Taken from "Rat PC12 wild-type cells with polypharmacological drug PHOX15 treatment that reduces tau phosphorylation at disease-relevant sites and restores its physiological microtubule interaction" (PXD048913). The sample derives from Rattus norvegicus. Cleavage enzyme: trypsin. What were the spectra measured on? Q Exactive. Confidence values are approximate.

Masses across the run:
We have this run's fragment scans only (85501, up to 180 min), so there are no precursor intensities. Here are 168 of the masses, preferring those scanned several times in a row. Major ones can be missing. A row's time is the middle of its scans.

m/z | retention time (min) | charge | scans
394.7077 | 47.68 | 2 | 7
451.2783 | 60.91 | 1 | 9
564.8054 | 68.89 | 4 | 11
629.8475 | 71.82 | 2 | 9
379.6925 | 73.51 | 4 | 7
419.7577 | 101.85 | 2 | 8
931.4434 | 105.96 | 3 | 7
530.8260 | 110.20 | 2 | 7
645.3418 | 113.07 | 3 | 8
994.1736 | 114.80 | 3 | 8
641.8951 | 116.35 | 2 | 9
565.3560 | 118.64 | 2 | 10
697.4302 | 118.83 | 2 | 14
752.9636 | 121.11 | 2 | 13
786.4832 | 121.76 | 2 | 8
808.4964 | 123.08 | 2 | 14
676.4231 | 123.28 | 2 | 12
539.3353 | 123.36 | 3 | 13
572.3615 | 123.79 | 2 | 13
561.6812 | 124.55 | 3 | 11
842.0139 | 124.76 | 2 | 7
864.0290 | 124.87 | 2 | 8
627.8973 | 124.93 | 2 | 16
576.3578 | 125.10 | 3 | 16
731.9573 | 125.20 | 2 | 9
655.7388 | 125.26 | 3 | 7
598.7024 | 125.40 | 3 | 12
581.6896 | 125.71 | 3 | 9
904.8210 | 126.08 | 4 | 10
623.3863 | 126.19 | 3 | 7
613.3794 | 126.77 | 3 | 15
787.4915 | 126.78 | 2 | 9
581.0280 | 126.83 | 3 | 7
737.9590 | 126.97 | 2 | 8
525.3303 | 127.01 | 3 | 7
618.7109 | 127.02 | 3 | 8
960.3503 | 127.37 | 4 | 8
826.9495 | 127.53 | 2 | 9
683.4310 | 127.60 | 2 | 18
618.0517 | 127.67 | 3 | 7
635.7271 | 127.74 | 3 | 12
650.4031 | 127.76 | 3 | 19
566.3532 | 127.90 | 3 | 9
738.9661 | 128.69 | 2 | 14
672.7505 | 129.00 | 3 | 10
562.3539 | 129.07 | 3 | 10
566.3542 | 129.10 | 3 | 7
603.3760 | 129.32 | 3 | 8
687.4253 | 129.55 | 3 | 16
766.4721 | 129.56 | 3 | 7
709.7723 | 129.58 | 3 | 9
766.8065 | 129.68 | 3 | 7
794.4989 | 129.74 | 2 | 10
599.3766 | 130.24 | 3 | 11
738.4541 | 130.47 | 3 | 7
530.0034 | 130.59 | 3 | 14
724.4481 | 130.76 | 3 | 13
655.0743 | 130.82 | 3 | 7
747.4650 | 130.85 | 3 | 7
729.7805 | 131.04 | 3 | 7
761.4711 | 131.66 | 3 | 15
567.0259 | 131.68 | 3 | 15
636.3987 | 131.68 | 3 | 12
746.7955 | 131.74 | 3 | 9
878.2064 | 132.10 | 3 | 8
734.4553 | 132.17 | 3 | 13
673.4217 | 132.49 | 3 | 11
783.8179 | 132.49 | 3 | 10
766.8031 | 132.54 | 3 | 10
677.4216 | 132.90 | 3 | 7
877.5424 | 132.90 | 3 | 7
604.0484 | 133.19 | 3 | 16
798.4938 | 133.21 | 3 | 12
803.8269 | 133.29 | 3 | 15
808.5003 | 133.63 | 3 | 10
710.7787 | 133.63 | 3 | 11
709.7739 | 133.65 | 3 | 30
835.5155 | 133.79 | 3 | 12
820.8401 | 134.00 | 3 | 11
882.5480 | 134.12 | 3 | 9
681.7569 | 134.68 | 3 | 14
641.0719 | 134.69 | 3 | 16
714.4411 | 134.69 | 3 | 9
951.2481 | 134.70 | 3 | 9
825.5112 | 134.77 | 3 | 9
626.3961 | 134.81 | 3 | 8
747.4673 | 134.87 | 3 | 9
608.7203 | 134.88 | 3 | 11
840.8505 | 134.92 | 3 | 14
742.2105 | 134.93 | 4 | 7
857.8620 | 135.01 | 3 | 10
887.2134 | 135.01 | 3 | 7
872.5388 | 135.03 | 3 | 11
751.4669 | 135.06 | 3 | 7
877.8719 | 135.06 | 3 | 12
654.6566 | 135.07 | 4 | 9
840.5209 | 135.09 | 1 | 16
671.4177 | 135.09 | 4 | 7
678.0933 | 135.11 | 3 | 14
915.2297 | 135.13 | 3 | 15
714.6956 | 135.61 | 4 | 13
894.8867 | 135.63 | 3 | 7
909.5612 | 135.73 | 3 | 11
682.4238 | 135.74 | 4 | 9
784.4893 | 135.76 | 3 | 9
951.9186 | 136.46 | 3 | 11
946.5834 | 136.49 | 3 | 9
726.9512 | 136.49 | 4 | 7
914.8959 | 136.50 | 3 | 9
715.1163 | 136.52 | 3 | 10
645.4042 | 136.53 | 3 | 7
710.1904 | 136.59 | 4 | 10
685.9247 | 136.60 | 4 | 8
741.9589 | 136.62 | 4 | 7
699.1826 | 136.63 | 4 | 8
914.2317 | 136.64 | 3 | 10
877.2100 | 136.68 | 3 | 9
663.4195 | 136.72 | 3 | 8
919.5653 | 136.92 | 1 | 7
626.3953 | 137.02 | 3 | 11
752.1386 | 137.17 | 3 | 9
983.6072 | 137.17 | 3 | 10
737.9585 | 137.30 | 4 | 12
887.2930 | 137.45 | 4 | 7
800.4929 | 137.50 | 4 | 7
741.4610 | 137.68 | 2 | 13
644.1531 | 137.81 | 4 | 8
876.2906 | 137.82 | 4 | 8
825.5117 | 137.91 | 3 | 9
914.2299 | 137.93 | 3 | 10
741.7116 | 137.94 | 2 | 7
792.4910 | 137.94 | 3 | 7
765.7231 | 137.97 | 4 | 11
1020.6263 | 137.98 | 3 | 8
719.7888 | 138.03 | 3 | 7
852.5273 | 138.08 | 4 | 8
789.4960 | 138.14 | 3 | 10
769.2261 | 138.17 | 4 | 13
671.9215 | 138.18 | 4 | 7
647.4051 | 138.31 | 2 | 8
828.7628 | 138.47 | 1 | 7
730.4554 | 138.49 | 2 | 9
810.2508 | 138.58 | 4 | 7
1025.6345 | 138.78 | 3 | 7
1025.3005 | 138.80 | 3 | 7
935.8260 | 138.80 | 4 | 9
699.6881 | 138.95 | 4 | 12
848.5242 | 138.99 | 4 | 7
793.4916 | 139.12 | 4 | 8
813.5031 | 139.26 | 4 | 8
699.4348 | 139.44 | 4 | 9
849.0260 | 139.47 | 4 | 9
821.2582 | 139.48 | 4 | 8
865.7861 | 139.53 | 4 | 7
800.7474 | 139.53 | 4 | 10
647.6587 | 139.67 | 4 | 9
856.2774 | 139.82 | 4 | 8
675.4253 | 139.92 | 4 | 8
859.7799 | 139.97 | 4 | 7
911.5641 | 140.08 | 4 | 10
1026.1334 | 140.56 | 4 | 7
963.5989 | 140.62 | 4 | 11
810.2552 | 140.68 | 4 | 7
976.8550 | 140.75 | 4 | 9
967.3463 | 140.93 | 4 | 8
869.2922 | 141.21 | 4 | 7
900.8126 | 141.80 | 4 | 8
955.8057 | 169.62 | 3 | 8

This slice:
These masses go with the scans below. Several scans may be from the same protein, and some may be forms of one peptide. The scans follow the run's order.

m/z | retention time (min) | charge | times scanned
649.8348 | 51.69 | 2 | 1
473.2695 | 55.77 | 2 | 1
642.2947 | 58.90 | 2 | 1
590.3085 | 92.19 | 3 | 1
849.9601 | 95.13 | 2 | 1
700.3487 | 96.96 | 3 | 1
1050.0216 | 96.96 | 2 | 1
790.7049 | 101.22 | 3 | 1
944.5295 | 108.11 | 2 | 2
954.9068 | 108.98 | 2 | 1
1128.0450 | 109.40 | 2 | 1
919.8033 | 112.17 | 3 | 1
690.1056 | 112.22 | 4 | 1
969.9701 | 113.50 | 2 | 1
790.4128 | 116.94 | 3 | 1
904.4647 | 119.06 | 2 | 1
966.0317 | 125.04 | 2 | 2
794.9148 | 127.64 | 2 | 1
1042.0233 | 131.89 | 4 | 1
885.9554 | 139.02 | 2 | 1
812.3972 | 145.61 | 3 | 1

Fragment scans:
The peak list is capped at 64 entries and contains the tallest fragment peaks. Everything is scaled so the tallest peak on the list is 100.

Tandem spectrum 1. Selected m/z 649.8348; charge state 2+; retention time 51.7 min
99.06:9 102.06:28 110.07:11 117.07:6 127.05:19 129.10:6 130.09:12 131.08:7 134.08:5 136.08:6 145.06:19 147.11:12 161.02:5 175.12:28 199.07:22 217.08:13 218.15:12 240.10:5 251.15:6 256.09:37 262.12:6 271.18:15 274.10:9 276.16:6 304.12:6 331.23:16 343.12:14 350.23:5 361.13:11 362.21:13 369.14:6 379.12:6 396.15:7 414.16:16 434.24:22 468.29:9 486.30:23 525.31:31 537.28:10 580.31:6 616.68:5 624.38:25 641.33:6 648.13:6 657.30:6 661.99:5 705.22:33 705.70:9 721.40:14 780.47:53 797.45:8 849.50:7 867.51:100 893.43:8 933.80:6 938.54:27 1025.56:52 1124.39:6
Plausible peptides:
- GSESASGVVGHLAK | 0.90
Protein: Receptor-type tyrosine-protein phosphatase-like N (Ptprn, Q63259)
Peaks accounted for: 102.06: imm. E | 110.07: imm. H | 117.07: a2+ | 127.05: b2-H2O+ | 129.10: y1-H2O+ | 130.09: y1-NH3+ | 145.06: b2+ | 147.11: y1+ | 199.07: internal SE-H2O | 217.08: internal SE | 218.15: y2+ | 251.15: internal HL | 256.09: b3-H2O+ | 274.10: b3+ | 304.12: internal SES | 331.23: y3+ | 343.12: b4-H2O+ | 361.13: b4+ | 414.16: b5-H2O+ | 468.29: y4+ | 525.31: y5+ | 624.38: y6+ | 641.33: p-NH3++ | 780.47: y8+ | 849.50: y9-H2O+ | 867.51: y9+ | 938.54: y10+ | 1025.56: y11+

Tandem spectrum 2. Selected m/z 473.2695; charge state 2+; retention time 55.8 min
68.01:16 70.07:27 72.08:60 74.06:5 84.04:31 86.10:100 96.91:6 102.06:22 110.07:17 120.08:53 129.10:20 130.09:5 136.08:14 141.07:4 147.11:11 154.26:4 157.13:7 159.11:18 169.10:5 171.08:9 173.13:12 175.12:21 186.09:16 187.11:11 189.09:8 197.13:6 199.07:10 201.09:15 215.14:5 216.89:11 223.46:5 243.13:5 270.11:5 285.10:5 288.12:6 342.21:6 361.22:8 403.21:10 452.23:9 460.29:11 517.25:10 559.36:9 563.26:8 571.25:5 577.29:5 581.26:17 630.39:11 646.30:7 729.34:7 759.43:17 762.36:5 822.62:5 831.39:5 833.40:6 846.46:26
Plausible peptides:
- VSEAVVSVR | 0.99
Protein: ATP-binding cassette subfamily C member 4 (Abcc4, F1M3J4)
Peaks accounted for: 72.08: imm. V | 84.04: imm. E-H2O | 102.06: imm. E | 159.11: a2+ | 169.10: b2-H2O+ | 175.12: y1+ | 187.11: b2+ | 361.22: y3+ | 460.29: y4+ | 559.36: y5+ | 630.39: y6+ | 759.43: y7+ | 846.46: y8+

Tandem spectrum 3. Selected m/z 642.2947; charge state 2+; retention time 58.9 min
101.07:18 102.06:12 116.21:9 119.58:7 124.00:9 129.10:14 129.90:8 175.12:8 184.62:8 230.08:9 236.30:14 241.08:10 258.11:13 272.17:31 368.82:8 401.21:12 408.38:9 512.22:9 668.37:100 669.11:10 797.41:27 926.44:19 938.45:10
Plausible peptides:
- DNQEEPGLEPR | 0.99
Protein: CAAX prenyl protease (Zmpste24, A6IS04)
Peaks accounted for: 101.07: imm. Q | 102.06: imm. E | 175.12: y1+ | 230.08: b2+ | 258.11: internal QE | 272.17: y2+ | 401.21: y3+ | 668.37: y6+ | 797.41: y7+

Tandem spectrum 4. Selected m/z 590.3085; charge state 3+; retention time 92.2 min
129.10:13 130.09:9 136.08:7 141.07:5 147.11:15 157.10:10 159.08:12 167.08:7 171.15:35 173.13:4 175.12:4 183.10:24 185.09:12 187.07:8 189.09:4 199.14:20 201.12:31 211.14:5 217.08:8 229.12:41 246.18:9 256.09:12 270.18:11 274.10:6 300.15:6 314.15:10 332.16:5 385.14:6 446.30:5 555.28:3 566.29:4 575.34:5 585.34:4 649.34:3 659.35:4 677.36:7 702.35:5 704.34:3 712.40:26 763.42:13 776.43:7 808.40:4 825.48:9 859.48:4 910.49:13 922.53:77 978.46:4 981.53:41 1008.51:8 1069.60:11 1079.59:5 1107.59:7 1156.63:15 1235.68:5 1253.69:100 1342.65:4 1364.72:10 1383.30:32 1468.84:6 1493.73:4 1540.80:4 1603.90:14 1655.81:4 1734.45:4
Plausible peptides:
- IDASEPSFPLHESIVK | 0.99
Protein: Solute carrier family 25 member 3 (Tmpo, A0A8I6AFR4)
Peaks accounted for: 129.10: y1-H2O+ | 130.09: y1-NH3+ | 141.07: internal AS-H2O | 147.11: y1+ | 157.10: internal PS-CO | 159.08: internal AS | 167.08: internal PS-H2O | 185.09: internal PS | 187.07: internal DA | 189.09: internal SE-CO | 201.12: a2+ | 211.14: internal PL | 217.08: internal SE | 229.12: b2+ | 246.18: y2+ | 256.09: internal DAS-H2O | 274.10: internal DAS | 300.15: b3+ | 314.15: internal PSF-H2O | 332.16: internal PSF | 446.30: y4+ | 575.34: y5+ | 677.36: internal PLHESI | 712.40: y6+ | 825.48: y7+ | 922.53: y8+ | 1069.60: y9+ | 1156.63: y10+ | 1235.68: y11-H2O+ | 1253.69: y11+ | 1364.72: y12-H2O+ | 1540.80: y14+ | 1655.81: y15+
Probably mixed in: VVAFSSVTELK, 2+, precursor 590.33. Ions: 199.14: b2+ | 270.18: b3+ | 763.42: y7+ | 910.49: y8+ | 981.53: y9+

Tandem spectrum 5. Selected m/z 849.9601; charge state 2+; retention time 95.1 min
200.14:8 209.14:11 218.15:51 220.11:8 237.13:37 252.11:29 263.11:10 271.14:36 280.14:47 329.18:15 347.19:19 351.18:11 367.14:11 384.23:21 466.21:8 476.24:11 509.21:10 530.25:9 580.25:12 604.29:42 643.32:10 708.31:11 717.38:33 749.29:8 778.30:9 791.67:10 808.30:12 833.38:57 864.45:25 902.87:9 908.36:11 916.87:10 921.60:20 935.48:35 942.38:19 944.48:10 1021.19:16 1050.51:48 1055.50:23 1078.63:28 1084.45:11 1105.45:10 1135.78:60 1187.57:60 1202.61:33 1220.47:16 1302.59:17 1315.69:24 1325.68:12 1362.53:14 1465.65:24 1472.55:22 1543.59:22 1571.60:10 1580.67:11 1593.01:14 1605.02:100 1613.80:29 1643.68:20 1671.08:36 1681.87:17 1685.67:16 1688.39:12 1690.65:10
Plausible peptides: unknown

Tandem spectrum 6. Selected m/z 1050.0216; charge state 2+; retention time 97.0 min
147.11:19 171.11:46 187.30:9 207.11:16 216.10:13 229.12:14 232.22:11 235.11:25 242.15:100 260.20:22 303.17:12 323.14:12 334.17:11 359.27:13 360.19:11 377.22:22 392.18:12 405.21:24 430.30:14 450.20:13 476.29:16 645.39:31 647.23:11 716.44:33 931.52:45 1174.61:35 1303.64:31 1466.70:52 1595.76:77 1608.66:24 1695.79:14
Plausible peptides:
- GLAYVEYENESQASQAVLK | 0.99
Protein: Spliceosome associated factor 3, U4/U6 recycling protein (Sart3, D3ZAS8)
Peaks accounted for: 147.11: y1+ | 171.11: b2+ | 207.11: internal AY-CO | 216.10: internal SQ | 229.12: internal VE | 235.11: internal AY | 242.15: b3+ | 260.20: y2+ | 334.17: internal AYV | 359.27: y3+ | 377.22: a4+ | 392.18: internal YVE | 405.21: b4+ | 430.30: y4+ | 645.39: y6+ | 716.44: y7+ | 931.52: y9+ | 1174.61: y11+ | 1303.64: y12+ | 1466.70: y13+ | 1595.76: y14+

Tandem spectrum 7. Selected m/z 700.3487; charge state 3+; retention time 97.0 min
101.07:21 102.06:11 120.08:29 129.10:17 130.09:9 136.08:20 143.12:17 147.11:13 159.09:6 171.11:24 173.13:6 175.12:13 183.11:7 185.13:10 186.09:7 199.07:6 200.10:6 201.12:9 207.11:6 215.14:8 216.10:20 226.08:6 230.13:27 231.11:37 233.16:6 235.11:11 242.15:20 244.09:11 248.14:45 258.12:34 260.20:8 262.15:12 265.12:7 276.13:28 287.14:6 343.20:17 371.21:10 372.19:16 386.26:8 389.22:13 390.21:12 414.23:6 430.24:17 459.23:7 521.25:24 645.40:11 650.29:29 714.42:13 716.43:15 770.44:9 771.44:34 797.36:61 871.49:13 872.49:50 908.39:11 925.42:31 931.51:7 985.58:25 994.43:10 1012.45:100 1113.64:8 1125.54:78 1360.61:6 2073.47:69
The same neutral mass as scan 6, in a different charge state and at about the same time. Shared peaks include that scan's b2+, b3+, y1+, y2+, y6+ and y7+.
Plausible peptides:
- GLAYVEYENESQASQAVLK | 0.90
Protein: Spliceosome associated factor 3, U4/U6 recycling protein (Sart3, D3ZAS8)
Peaks accounted for: 101.07: imm. Q | 102.06: imm. E | 129.10: y1-H2O+ | 130.09: y1-NH3+ | 136.08: imm. Y | 143.12: a2+ | 147.11: y1+ | 171.11: b2+ | 242.15: b3+ | 260.20: y2+ | 414.23: y8-NH3++ | 645.40: y6+ | 716.43: y7+
Probably mixed in: QFLSQFEMQSR, 2+, precursor 700.83. Ions: 175.12: y1+ | 262.15: y2+ | 276.13: b2+ | 389.22: b3+ | 390.21: y3+ | 521.25: y4+ | 650.29: y5+ | 797.36: y6+ | 925.42: y7+ | 1012.45: y8+ | 1125.54: y9+

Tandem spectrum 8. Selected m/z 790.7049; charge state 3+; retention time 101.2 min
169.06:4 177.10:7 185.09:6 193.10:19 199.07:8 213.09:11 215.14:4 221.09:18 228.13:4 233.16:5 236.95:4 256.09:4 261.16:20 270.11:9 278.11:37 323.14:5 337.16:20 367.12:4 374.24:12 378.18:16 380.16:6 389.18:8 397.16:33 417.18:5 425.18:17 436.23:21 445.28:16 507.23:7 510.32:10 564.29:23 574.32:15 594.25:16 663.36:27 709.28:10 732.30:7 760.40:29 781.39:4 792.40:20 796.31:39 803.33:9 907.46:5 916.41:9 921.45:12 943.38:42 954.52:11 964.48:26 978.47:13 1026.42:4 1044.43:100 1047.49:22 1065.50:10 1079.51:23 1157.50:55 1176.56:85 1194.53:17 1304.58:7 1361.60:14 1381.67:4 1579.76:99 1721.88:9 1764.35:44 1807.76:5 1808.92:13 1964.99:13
Plausible peptides:
- AQHVQVEEGSEPDGFWEALGGK | 0.99
Protein: Gelsolin (Gsn, Q68FP1)
Peaks accounted for: 228.13: internal LGG | 261.16: y3+ | 270.11: internal PDG | 337.16: b3+ | 374.24: y4+ | 417.18: internal PDGF | 436.23: b4+ | 445.28: y5+ | 564.29: b5+ | 574.32: y6+ | 663.36: b6+ | 732.30: internal PDGFWE | 760.40: y7+ | 792.40: b7+ | 907.46: y8+ | 921.45: b8+ | 964.48: y9+ | 978.47: b9+ | 1047.49: b10-H2O+ | 1065.50: b10+ | 1079.51: y10+ | 1176.56: y11+ | 1194.53: b11+

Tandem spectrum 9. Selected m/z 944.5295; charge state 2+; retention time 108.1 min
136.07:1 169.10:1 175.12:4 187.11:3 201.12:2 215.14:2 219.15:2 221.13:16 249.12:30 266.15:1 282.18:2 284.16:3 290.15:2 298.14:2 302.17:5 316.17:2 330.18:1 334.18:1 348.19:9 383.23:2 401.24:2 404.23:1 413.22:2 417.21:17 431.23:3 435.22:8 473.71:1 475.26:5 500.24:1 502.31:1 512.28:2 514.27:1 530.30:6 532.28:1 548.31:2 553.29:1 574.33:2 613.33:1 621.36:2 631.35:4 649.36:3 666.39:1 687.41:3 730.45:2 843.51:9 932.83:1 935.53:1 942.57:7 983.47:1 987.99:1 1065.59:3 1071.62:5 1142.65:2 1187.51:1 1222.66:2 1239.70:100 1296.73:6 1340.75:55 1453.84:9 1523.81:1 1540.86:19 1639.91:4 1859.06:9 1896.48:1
Plausible peptides:
- TFVSITPAEVGVLVGKDR | 0.99
Protein: Profilin-1 (Pfn1, P62963)
Peaks accounted for: 169.10: internal PA | 175.12: y1+ | 187.11: internal VS | 201.12: internal SI | 215.14: internal IT | 221.13: a2+ | 249.12: b2+ | 284.16: internal SIT-H2O | 290.15: y2+ | 298.14: internal PAE | 302.17: internal SIT | 316.17: internal FVS-H2O | 330.18: b3-H2O+ | 334.18: internal FVS | 348.19: b3+ | 383.23: internal ITPA | 401.24: internal VSIT | 417.21: b4-H2O+ | 435.22: b4+ | 475.26: y4+ | 530.30: b5-H2O+ | 548.31: b5+ | 574.33: y5+ | 621.36: a6+ | 631.35: b6-H2O+ | 649.36: b6+ | 687.41: y6+ | 843.51: y8+ | 935.53: p-H2O++ | 942.57: y9+ | 1071.62: y10+ | 1142.65: y11+ | 1222.66: y12-NH3+ | 1239.70: y12+ | 1296.73: b13-H2O+ | 1340.75: y13+ | 1453.84: y14+ | 1540.86: y15+

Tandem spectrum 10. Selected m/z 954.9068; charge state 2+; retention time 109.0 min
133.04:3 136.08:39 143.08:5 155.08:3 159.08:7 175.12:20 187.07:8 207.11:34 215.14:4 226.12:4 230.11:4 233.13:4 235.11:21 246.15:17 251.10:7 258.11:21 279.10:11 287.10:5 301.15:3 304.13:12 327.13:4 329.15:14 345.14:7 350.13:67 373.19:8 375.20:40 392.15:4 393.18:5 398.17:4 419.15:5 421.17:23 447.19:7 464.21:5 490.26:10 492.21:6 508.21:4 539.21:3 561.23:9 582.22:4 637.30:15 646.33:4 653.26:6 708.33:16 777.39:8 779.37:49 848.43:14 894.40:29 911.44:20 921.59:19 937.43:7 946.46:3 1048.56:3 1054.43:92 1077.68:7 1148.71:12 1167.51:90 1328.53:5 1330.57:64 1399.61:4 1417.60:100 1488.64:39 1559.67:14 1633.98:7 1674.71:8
Plausible peptides:
- AYDAASYLC[+57.0215]DAAFDEAR | 0.99
Protein: Solute carrier family 25 member 3 (Tmpo, A0A8I6AFR4)
Peaks accounted for: 133.04: imm. C(cam) | 136.08: imm. Y | 143.08: internal AA | 159.08: internal AS | 175.12: y1+ | 187.07: internal DA | 207.11: a2+ | 230.11: internal AAS | 235.11: b2+ | 246.15: y2+ | 251.10: internal SY | 258.11: internal DAA | 279.10: internal YD | 345.14: internal DAAS | 350.13: b3+ | 375.20: y3+ | 392.15: internal FDE | 393.18: a4+ | 421.17: b4+ | 464.21: a5+ | 492.21: b5+ | 561.23: b6-H2O+ | 637.30: y5+ | 708.33: y6+ | 779.37: y7+ | 894.40: y8+ | 1054.43: y9+ | 1167.51: y10+ | 1330.57: y11+ | 1399.61: y12-H2O+ | 1417.60: y12+ | 1488.64: y13+ | 1559.67: y14+ | 1674.71: y15+

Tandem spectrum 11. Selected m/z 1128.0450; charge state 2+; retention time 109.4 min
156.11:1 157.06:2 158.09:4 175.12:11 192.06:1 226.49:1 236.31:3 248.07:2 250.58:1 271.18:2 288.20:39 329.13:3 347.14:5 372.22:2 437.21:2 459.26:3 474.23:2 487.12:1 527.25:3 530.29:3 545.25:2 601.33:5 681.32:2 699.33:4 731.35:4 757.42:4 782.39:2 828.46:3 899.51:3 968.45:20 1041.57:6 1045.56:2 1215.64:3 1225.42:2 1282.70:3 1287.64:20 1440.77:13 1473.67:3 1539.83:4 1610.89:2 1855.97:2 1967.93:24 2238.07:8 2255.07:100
Plausible peptides:
- C[+57.0215]SVIRDSLLQDGEFTMDLR | 0.90
Protein: Profilin-1 (Pfn1, P62963)
Peaks accounted for: 158.09: y1-NH3+ | 175.12: y1+ | 248.07: b2+ | 271.18: y2-NH3+ | 288.20: y2+ | 329.13: b3-H2O+ | 347.14: b3+ | 731.35: b6+ | 782.39: y6+ | 968.45: y8+ | 1287.64: b11+ | 2255.07: p+

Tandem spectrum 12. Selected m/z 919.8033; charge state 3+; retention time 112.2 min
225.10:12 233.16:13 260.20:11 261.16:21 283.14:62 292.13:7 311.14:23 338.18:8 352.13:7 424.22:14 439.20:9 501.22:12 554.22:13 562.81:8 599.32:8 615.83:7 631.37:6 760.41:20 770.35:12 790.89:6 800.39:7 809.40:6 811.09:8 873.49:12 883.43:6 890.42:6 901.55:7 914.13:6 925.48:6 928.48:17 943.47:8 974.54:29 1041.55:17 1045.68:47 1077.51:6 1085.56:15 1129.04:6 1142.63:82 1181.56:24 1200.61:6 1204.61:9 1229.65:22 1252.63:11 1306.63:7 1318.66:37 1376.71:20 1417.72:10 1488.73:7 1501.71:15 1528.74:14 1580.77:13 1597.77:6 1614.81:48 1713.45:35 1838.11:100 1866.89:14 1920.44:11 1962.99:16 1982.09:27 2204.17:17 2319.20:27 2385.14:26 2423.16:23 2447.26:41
Plausible peptides:
- FYQDLKDRDVTFSPATIEEELIK | 0.99
Protein: Mesencephalic astrocyte-derived neurotrophic factor (Manf, P0C5H9)
Peaks accounted for: 260.20: y2+ | 283.14: a2+ | 292.13: internal YQ | 311.14: b2+ | 439.20: b3+ | 501.22: internal IEEE | 554.22: b4+ | 562.81: y10-H2O++ | 631.37: y5+ | 760.41: y6+ | 873.49: y7+ | 883.43: b15-H2O++ | 914.13: p-NH3+++ | 974.54: y8+ | 1142.63: y10+ | 1181.56: b9+ | 1229.65: y11+ | 1528.74: b12+ | 1597.77: b13-H2O+ | 1866.89: b16-H2O+ | 1962.99: y17+ | 2204.17: y19+ | 2319.20: y20+ | 2385.14: b20+ | 2447.26: y21+

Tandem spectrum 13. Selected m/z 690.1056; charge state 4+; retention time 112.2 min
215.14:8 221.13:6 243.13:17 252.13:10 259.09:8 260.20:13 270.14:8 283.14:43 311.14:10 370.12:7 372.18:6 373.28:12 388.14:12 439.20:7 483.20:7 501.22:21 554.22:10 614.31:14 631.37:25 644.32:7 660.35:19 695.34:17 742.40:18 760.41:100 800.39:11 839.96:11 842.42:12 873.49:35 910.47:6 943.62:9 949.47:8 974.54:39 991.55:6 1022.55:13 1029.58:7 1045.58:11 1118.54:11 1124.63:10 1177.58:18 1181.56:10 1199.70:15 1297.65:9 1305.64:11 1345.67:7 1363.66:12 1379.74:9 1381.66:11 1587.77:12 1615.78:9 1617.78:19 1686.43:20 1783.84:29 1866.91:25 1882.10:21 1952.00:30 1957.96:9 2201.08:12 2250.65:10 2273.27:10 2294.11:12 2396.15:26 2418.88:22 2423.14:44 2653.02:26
Same neutral mass as scan 12, at another charge and at about the same time. Recurring here: that scan's b3+, b4+, b9+, y2+, y5+, y6+, y7+ and y8+.
Plausible peptides:
- FYQDLKDRDVTFSPATIEEELIK | 0.99
Protein: Mesencephalic astrocyte-derived neurotrophic factor (Manf, P0C5H9)
Peaks accounted for: 215.14: internal TI | 243.13: internal IE | 252.13: internal PAT-H2O | 259.09: internal EE | 260.20: y2+ | 270.14: internal PAT | 283.14: a2+ | 311.14: b2+ | 370.12: internal EEE-H2O | 372.18: internal IEE | 373.28: y3+ | 388.14: internal EEE | 439.20: b3+ | 501.22: internal IEEE | 554.22: b4+ | 631.37: y5+ | 742.40: y6-H2O+ | 760.41: y6+ | 873.49: y7+ | 974.54: y8+ | 1045.58: y9+ | 1181.56: b9+ | 1297.65: b22-NH3++ | 1363.66: b11-H2O+ | 1381.66: b11+ | 1615.78: b13+ | 1866.91: b16-H2O+

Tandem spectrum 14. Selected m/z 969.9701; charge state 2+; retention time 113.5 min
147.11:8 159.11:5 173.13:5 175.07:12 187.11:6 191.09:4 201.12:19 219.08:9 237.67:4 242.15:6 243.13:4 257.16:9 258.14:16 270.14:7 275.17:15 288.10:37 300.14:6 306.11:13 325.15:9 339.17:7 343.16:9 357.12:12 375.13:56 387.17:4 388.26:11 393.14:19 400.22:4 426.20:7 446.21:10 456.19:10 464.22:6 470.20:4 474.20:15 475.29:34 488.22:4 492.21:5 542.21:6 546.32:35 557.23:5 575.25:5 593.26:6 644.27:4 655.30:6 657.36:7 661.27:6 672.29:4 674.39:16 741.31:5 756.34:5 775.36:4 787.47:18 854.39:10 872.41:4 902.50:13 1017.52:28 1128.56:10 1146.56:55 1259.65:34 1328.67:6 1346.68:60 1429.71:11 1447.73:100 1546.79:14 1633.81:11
Plausible peptides:
- SSMSVTSLEDDLQASIQK | 0.99
Protein: Sideroflexin-1 (Sfxn1, Q63965)
Peaks accounted for: 147.11: y1+ | 159.11: internal SV-CO | 173.13: internal VT-CO | 175.07: b2+ | 187.11: internal SV | 191.09: internal SM-CO | 201.12: internal VT | 219.08: internal SM | 242.15: internal LQ | 243.13: internal LE | 257.16: y2-H2O+ | 258.14: y2-NH3+ | 275.17: y2+ | 288.10: b3-H2O+ | 306.11: b3+ | 375.13: b4-H2O+ | 388.26: y3+ | 393.14: b4+ | 400.22: internal LQAS | 464.22: a5+ | 474.20: b5-H2O+ | 475.29: y4+ | 492.21: b5+ | 546.32: y5+ | 575.25: b6-H2O+ | 593.26: b6+ | 657.36: y6-NH3+ | 674.39: y6+ | 787.47: y7+ | 902.50: y8+ | 1017.52: y9+ | 1128.56: y10-H2O+ | 1146.56: y10+ | 1259.65: y11+ | 1328.67: y12-H2O+ | 1346.68: y12+ | 1429.71: y13-H2O+ | 1447.73: y13+ | 1546.79: y14+ | 1633.81: y15+

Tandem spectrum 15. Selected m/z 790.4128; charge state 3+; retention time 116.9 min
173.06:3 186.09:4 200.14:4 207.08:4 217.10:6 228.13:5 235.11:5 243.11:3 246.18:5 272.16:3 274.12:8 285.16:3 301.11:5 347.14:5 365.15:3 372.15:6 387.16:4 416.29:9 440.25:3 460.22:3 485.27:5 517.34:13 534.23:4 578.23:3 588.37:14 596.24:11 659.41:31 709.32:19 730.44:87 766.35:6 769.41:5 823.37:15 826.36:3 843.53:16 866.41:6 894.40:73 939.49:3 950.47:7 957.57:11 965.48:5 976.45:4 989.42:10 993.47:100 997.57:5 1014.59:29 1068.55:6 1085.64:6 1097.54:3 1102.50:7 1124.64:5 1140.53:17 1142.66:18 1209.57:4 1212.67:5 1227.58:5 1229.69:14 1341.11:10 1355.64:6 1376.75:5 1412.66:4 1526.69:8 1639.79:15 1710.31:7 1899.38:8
Plausible peptides:
- [+43.0058]-EQASHLGGAVFSGAGNIAAATGLVK | 0.90
Protein: Beta-synuclein (Sncb, Q63754)
Peaks accounted for: 173.06: b1+ | 186.09: internal GGA | 200.14: internal NI-CO | 217.10: internal FS-H2O | 228.13: internal NI | 235.11: internal FS | 243.11: internal AGN | 246.18: y2+ | 272.16: internal TGL | 285.16: internal GNI | 301.11: b2+ | 372.15: b3+ | 416.29: y4+ | 517.34: y5+ | 578.23: b5-H2O+ | 588.37: y6+ | 596.24: b5+ | 659.41: y7+ | 709.32: b6+ | 730.44: y8+ | 766.35: b7+ | 823.37: b8+ | 843.53: y9+ | 866.41: a9+ | 894.40: b9+ | 957.57: y10+ | 965.48: a10+ | 976.45: b10-NH3+ | 993.47: b10+ | 997.57: y11-NH3+ | 1014.59: y11+ | 1085.64: y12+ | 1124.64: y13-H2O+ | 1140.53: b11+ | 1142.66: y13+ | 1209.57: b12-H2O+ | 1212.67: y14-NH3+ | 1227.58: b12+ | 1229.69: y14+ | 1355.64: b14+ | 1376.75: y15+ | 1412.66: b15+ | 1526.69: b16+ | 1639.79: b17+

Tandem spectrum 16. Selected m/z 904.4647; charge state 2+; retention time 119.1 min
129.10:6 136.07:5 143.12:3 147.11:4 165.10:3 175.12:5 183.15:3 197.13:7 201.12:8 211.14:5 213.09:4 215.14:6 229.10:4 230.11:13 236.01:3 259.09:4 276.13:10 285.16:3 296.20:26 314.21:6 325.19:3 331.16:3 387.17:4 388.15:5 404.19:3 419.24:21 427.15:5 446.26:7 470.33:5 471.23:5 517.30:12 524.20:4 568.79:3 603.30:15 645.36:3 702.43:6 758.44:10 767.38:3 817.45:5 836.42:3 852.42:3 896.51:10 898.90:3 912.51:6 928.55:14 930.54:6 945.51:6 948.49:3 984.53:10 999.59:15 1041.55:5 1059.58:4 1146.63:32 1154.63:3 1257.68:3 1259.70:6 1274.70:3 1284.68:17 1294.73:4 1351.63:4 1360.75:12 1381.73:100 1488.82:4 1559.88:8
Plausible peptides:
- EEFQQFAGILQAGIEK | 0.99
Protein: Quinone oxidoreductase (Cryz, Q6AYT0)
Peaks accounted for: 129.10: y1-H2O+ | 147.11: y1+ | 259.09: b2+ | 388.15: b3-H2O+ | 446.26: y4+ | 517.30: y5+ | 645.36: y6+ | 758.44: y7+ | 928.55: y9+ | 999.59: y10+ | 1257.68: y12-NH3+ | 1274.70: y12+

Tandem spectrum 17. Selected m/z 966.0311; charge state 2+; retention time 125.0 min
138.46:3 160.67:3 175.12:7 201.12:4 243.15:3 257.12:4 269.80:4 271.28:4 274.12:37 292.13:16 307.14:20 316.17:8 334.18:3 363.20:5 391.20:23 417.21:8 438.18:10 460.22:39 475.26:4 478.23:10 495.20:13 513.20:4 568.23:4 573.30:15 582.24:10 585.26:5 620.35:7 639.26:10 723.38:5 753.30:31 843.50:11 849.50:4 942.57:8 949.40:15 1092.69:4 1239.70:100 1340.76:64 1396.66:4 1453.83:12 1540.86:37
Compared with scan 9, this peptide measures about 43.00 Da heavier. The peaks in common include that scan's y1+, y4+, y8+, y9+, y12+, y13+, y14+ and y15+. Moved by the same mass: scan 9's b2+ to 292.13, b3+ to 391.20, b4+ to 478.23.
Plausible peptides:
- [+43.0058]-TFVSITPAEVGVLVGKDR | 0.90
Protein: Profilin-1 (Pfn1, P62963)
Peaks accounted for: 175.12: y1+ | 201.12: internal SI | 274.12: b2-H2O+ | 292.13: b2+ | 363.20: a3+ | 391.20: b3+ | 460.22: b4-H2O+ | 475.26: y4+ | 478.23: b4+ | 573.30: b5-H2O+ | 620.35: y12++ | 843.50: y8+ | 942.57: y9+ | 1239.70: y12+ | 1340.76: y13+ | 1453.83: y14+ | 1540.86: y15+

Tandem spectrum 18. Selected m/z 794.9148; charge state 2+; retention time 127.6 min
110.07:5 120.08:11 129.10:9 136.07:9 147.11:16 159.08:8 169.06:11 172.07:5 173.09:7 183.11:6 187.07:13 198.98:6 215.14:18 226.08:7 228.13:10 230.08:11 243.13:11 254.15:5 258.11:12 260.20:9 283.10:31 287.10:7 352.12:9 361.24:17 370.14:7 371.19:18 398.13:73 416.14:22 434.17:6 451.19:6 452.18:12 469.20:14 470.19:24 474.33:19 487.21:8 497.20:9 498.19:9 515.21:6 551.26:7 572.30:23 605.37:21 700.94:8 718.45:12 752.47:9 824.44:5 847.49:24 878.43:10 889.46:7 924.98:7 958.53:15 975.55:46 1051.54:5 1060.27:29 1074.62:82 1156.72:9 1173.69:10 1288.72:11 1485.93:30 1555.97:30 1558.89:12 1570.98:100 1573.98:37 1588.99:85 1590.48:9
Plausible peptides:
- EGNDVVQELMLTLK | 0.99
Protein: Family with sequence similarity 98, member C (Fam98c, F1LQ27)
Peaks accounted for: 129.10: y1-H2O+ | 147.11: y1+ | 159.08: a2+ | 169.06: b2-H2O+ | 172.07: internal GN | 187.07: b2+ | 215.14: internal LT | 228.13: internal VQ | 230.08: internal ND | 243.13: internal EL | 258.11: internal QE | 260.20: y2+ | 283.10: b3-H2O+ | 287.10: internal GND | 361.24: y3+ | 371.19: internal QEL | 398.13: b4-H2O+ | 416.14: b4+ | 474.33: y4+ | 487.21: a5+ | 497.20: b5-H2O+ | 515.21: b5+ | 605.37: y5+ | 718.45: y6+ | 847.49: y7+ | 958.53: y8-NH3+ | 975.55: y8+ | 1074.62: y9+ | 1173.69: y10+ | 1288.72: y11+

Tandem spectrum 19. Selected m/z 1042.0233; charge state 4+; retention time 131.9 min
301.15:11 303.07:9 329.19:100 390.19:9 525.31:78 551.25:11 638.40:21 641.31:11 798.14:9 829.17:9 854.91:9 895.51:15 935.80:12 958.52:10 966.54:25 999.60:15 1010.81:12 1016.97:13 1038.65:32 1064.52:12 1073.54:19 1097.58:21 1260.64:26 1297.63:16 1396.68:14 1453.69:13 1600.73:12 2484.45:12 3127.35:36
Plausible peptides:
- AILGTHSGHSFGDLTGPSPAQLFQDSGLLYMAQELPVPGR | 0.60
Protein: Receptor-type tyrosine-protein phosphatase-like N (Ptprn, Q63259), if the peptide is right
Peaks accounted for: 329.19: y3+ | 525.31: y5+ | 638.40: y6+ | 895.51: y8+ | 966.54: y9+ | 1064.52: b22-NH3++ | 1097.58: y10+ | 1260.64: y11+ | 1396.68: b28++

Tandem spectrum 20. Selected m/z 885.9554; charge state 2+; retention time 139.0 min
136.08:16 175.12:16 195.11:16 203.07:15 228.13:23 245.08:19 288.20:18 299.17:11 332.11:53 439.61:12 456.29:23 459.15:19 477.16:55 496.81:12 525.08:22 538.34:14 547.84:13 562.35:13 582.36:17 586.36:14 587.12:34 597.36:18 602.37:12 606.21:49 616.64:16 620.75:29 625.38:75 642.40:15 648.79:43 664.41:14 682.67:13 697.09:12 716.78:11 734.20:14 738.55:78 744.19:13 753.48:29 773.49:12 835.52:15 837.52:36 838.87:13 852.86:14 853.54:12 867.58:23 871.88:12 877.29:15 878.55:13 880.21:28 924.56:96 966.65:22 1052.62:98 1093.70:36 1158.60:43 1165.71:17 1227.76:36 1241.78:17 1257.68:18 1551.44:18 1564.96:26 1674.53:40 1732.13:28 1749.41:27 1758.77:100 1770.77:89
Plausible peptides:
- [-17.0265]-QYSDELQSVISHLLR | 0.99
Protein: Sorting nexin-4 (Snx4, A0A8I6AAD8)
Peaks accounted for: 136.08: imm. Y | 175.12: y1+ | 288.20: y2+ | 332.11: internal SDE | 459.15: b4-H2O+ | 477.16: b4+ | 538.34: y4+ | 606.21: b5+ | 625.38: y5+ | 837.52: y7+ | 924.56: y8+ | 1052.62: y9+ | 1165.71: y10+

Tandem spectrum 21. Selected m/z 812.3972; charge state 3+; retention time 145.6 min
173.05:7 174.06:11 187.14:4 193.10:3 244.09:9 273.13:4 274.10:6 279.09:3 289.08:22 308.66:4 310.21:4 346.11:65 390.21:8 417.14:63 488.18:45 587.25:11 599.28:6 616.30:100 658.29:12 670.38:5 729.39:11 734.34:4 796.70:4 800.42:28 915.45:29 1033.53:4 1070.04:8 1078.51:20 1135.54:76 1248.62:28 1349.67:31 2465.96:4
Plausible peptides:
- [+42.0106]-MDGAAVASDLLTLGYDALPEGASR | 0.99
Protein: Family with sequence similarity 98, member C (Fam98c, F1LQ27)
Peaks accounted for: 173.05: internal DG | 174.06: b1+ | 244.09: internal DGA | 274.10: internal ASD | 289.08: b2+ | 308.66: y6++ | 346.11: b3+ | 390.21: y4+ | 417.14: b4+ | 488.18: b5+ | 587.25: b6+ | 599.28: y6-NH3+ | 616.30: y6+ | 658.29: b7+ | 729.39: y7+ | 800.42: y8+ | 915.45: y9+ | 1078.51: y10+ | 1135.54: y11+ | 1248.62: y12+ | 1349.67: y13+

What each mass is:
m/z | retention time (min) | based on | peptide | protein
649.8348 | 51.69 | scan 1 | GSESASGVVGHLAK | Ptprn
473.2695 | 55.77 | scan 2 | VSEAVVSVR | Abcc4
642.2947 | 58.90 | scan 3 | DNQEEPGLEPR | Zmpste24
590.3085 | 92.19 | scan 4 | IDASEPSFPLHESIVK | Tmpo
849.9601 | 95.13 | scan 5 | unknown | -
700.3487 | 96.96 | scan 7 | GLAYVEYENESQASQAVLK | Sart3
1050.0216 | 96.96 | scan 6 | GLAYVEYENESQASQAVLK | Sart3
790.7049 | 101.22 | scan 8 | AQHVQVEEGSEPDGFWEALGGK | Gsn
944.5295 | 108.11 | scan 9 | TFVSITPAEVGVLVGKDR | Pfn1
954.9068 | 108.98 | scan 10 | AYDAASYLC[+57.0215]DAAFDEAR | Tmpo
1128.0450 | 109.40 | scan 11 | C[+57.0215]SVIRDSLLQDGEFTMDLR | Pfn1
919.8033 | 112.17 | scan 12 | FYQDLKDRDVTFSPATIEEELIK | Manf
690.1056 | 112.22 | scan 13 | FYQDLKDRDVTFSPATIEEELIK | Manf
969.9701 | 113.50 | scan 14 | SSMSVTSLEDDLQASIQK | Sfxn1
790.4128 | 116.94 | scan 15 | [+43.0058]-EQASHLGGAVFSGAGNIAAATGLVK | Sncb
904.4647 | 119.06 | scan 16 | EEFQQFAGILQAGIEK | Cryz
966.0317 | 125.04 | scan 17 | [+43.0058]-TFVSITPAEVGVLVGKDR | Pfn1
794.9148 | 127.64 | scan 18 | EGNDVVQELMLTLK | Fam98c
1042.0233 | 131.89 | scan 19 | AILGTHSGHSFGDLTGPSPAQLFQDSGLLYMAQELPVPGR (uncertain) | Ptprn, if the peptide is right
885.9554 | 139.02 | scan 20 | [-17.0265]-QYSDELQSVISHLLR | Snx4
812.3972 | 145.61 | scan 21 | [+42.0106]-MDGAAVASDLLTLGYDALPEGASR | Fam98c

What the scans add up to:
- Scans 4 and 10: 2 peptides of Solute carrier family 25 member 3 (Tmpo, A0A8I6AFR4). These scans cover residues 483-498 and 619-635 of its 692 residues.
- Scans 9, 11 and 17: 2 peptides of Profilin-1 (Pfn1, P62963). These scans cover residues 39-56 and 71-89 of its 140 residues.
- Scans 18 and 21: 2 peptides of Family with sequence similarity 98, member C (Fam98c, F1LQ27). These scans cover residues 1-24 and 140-153 of its 344 residues.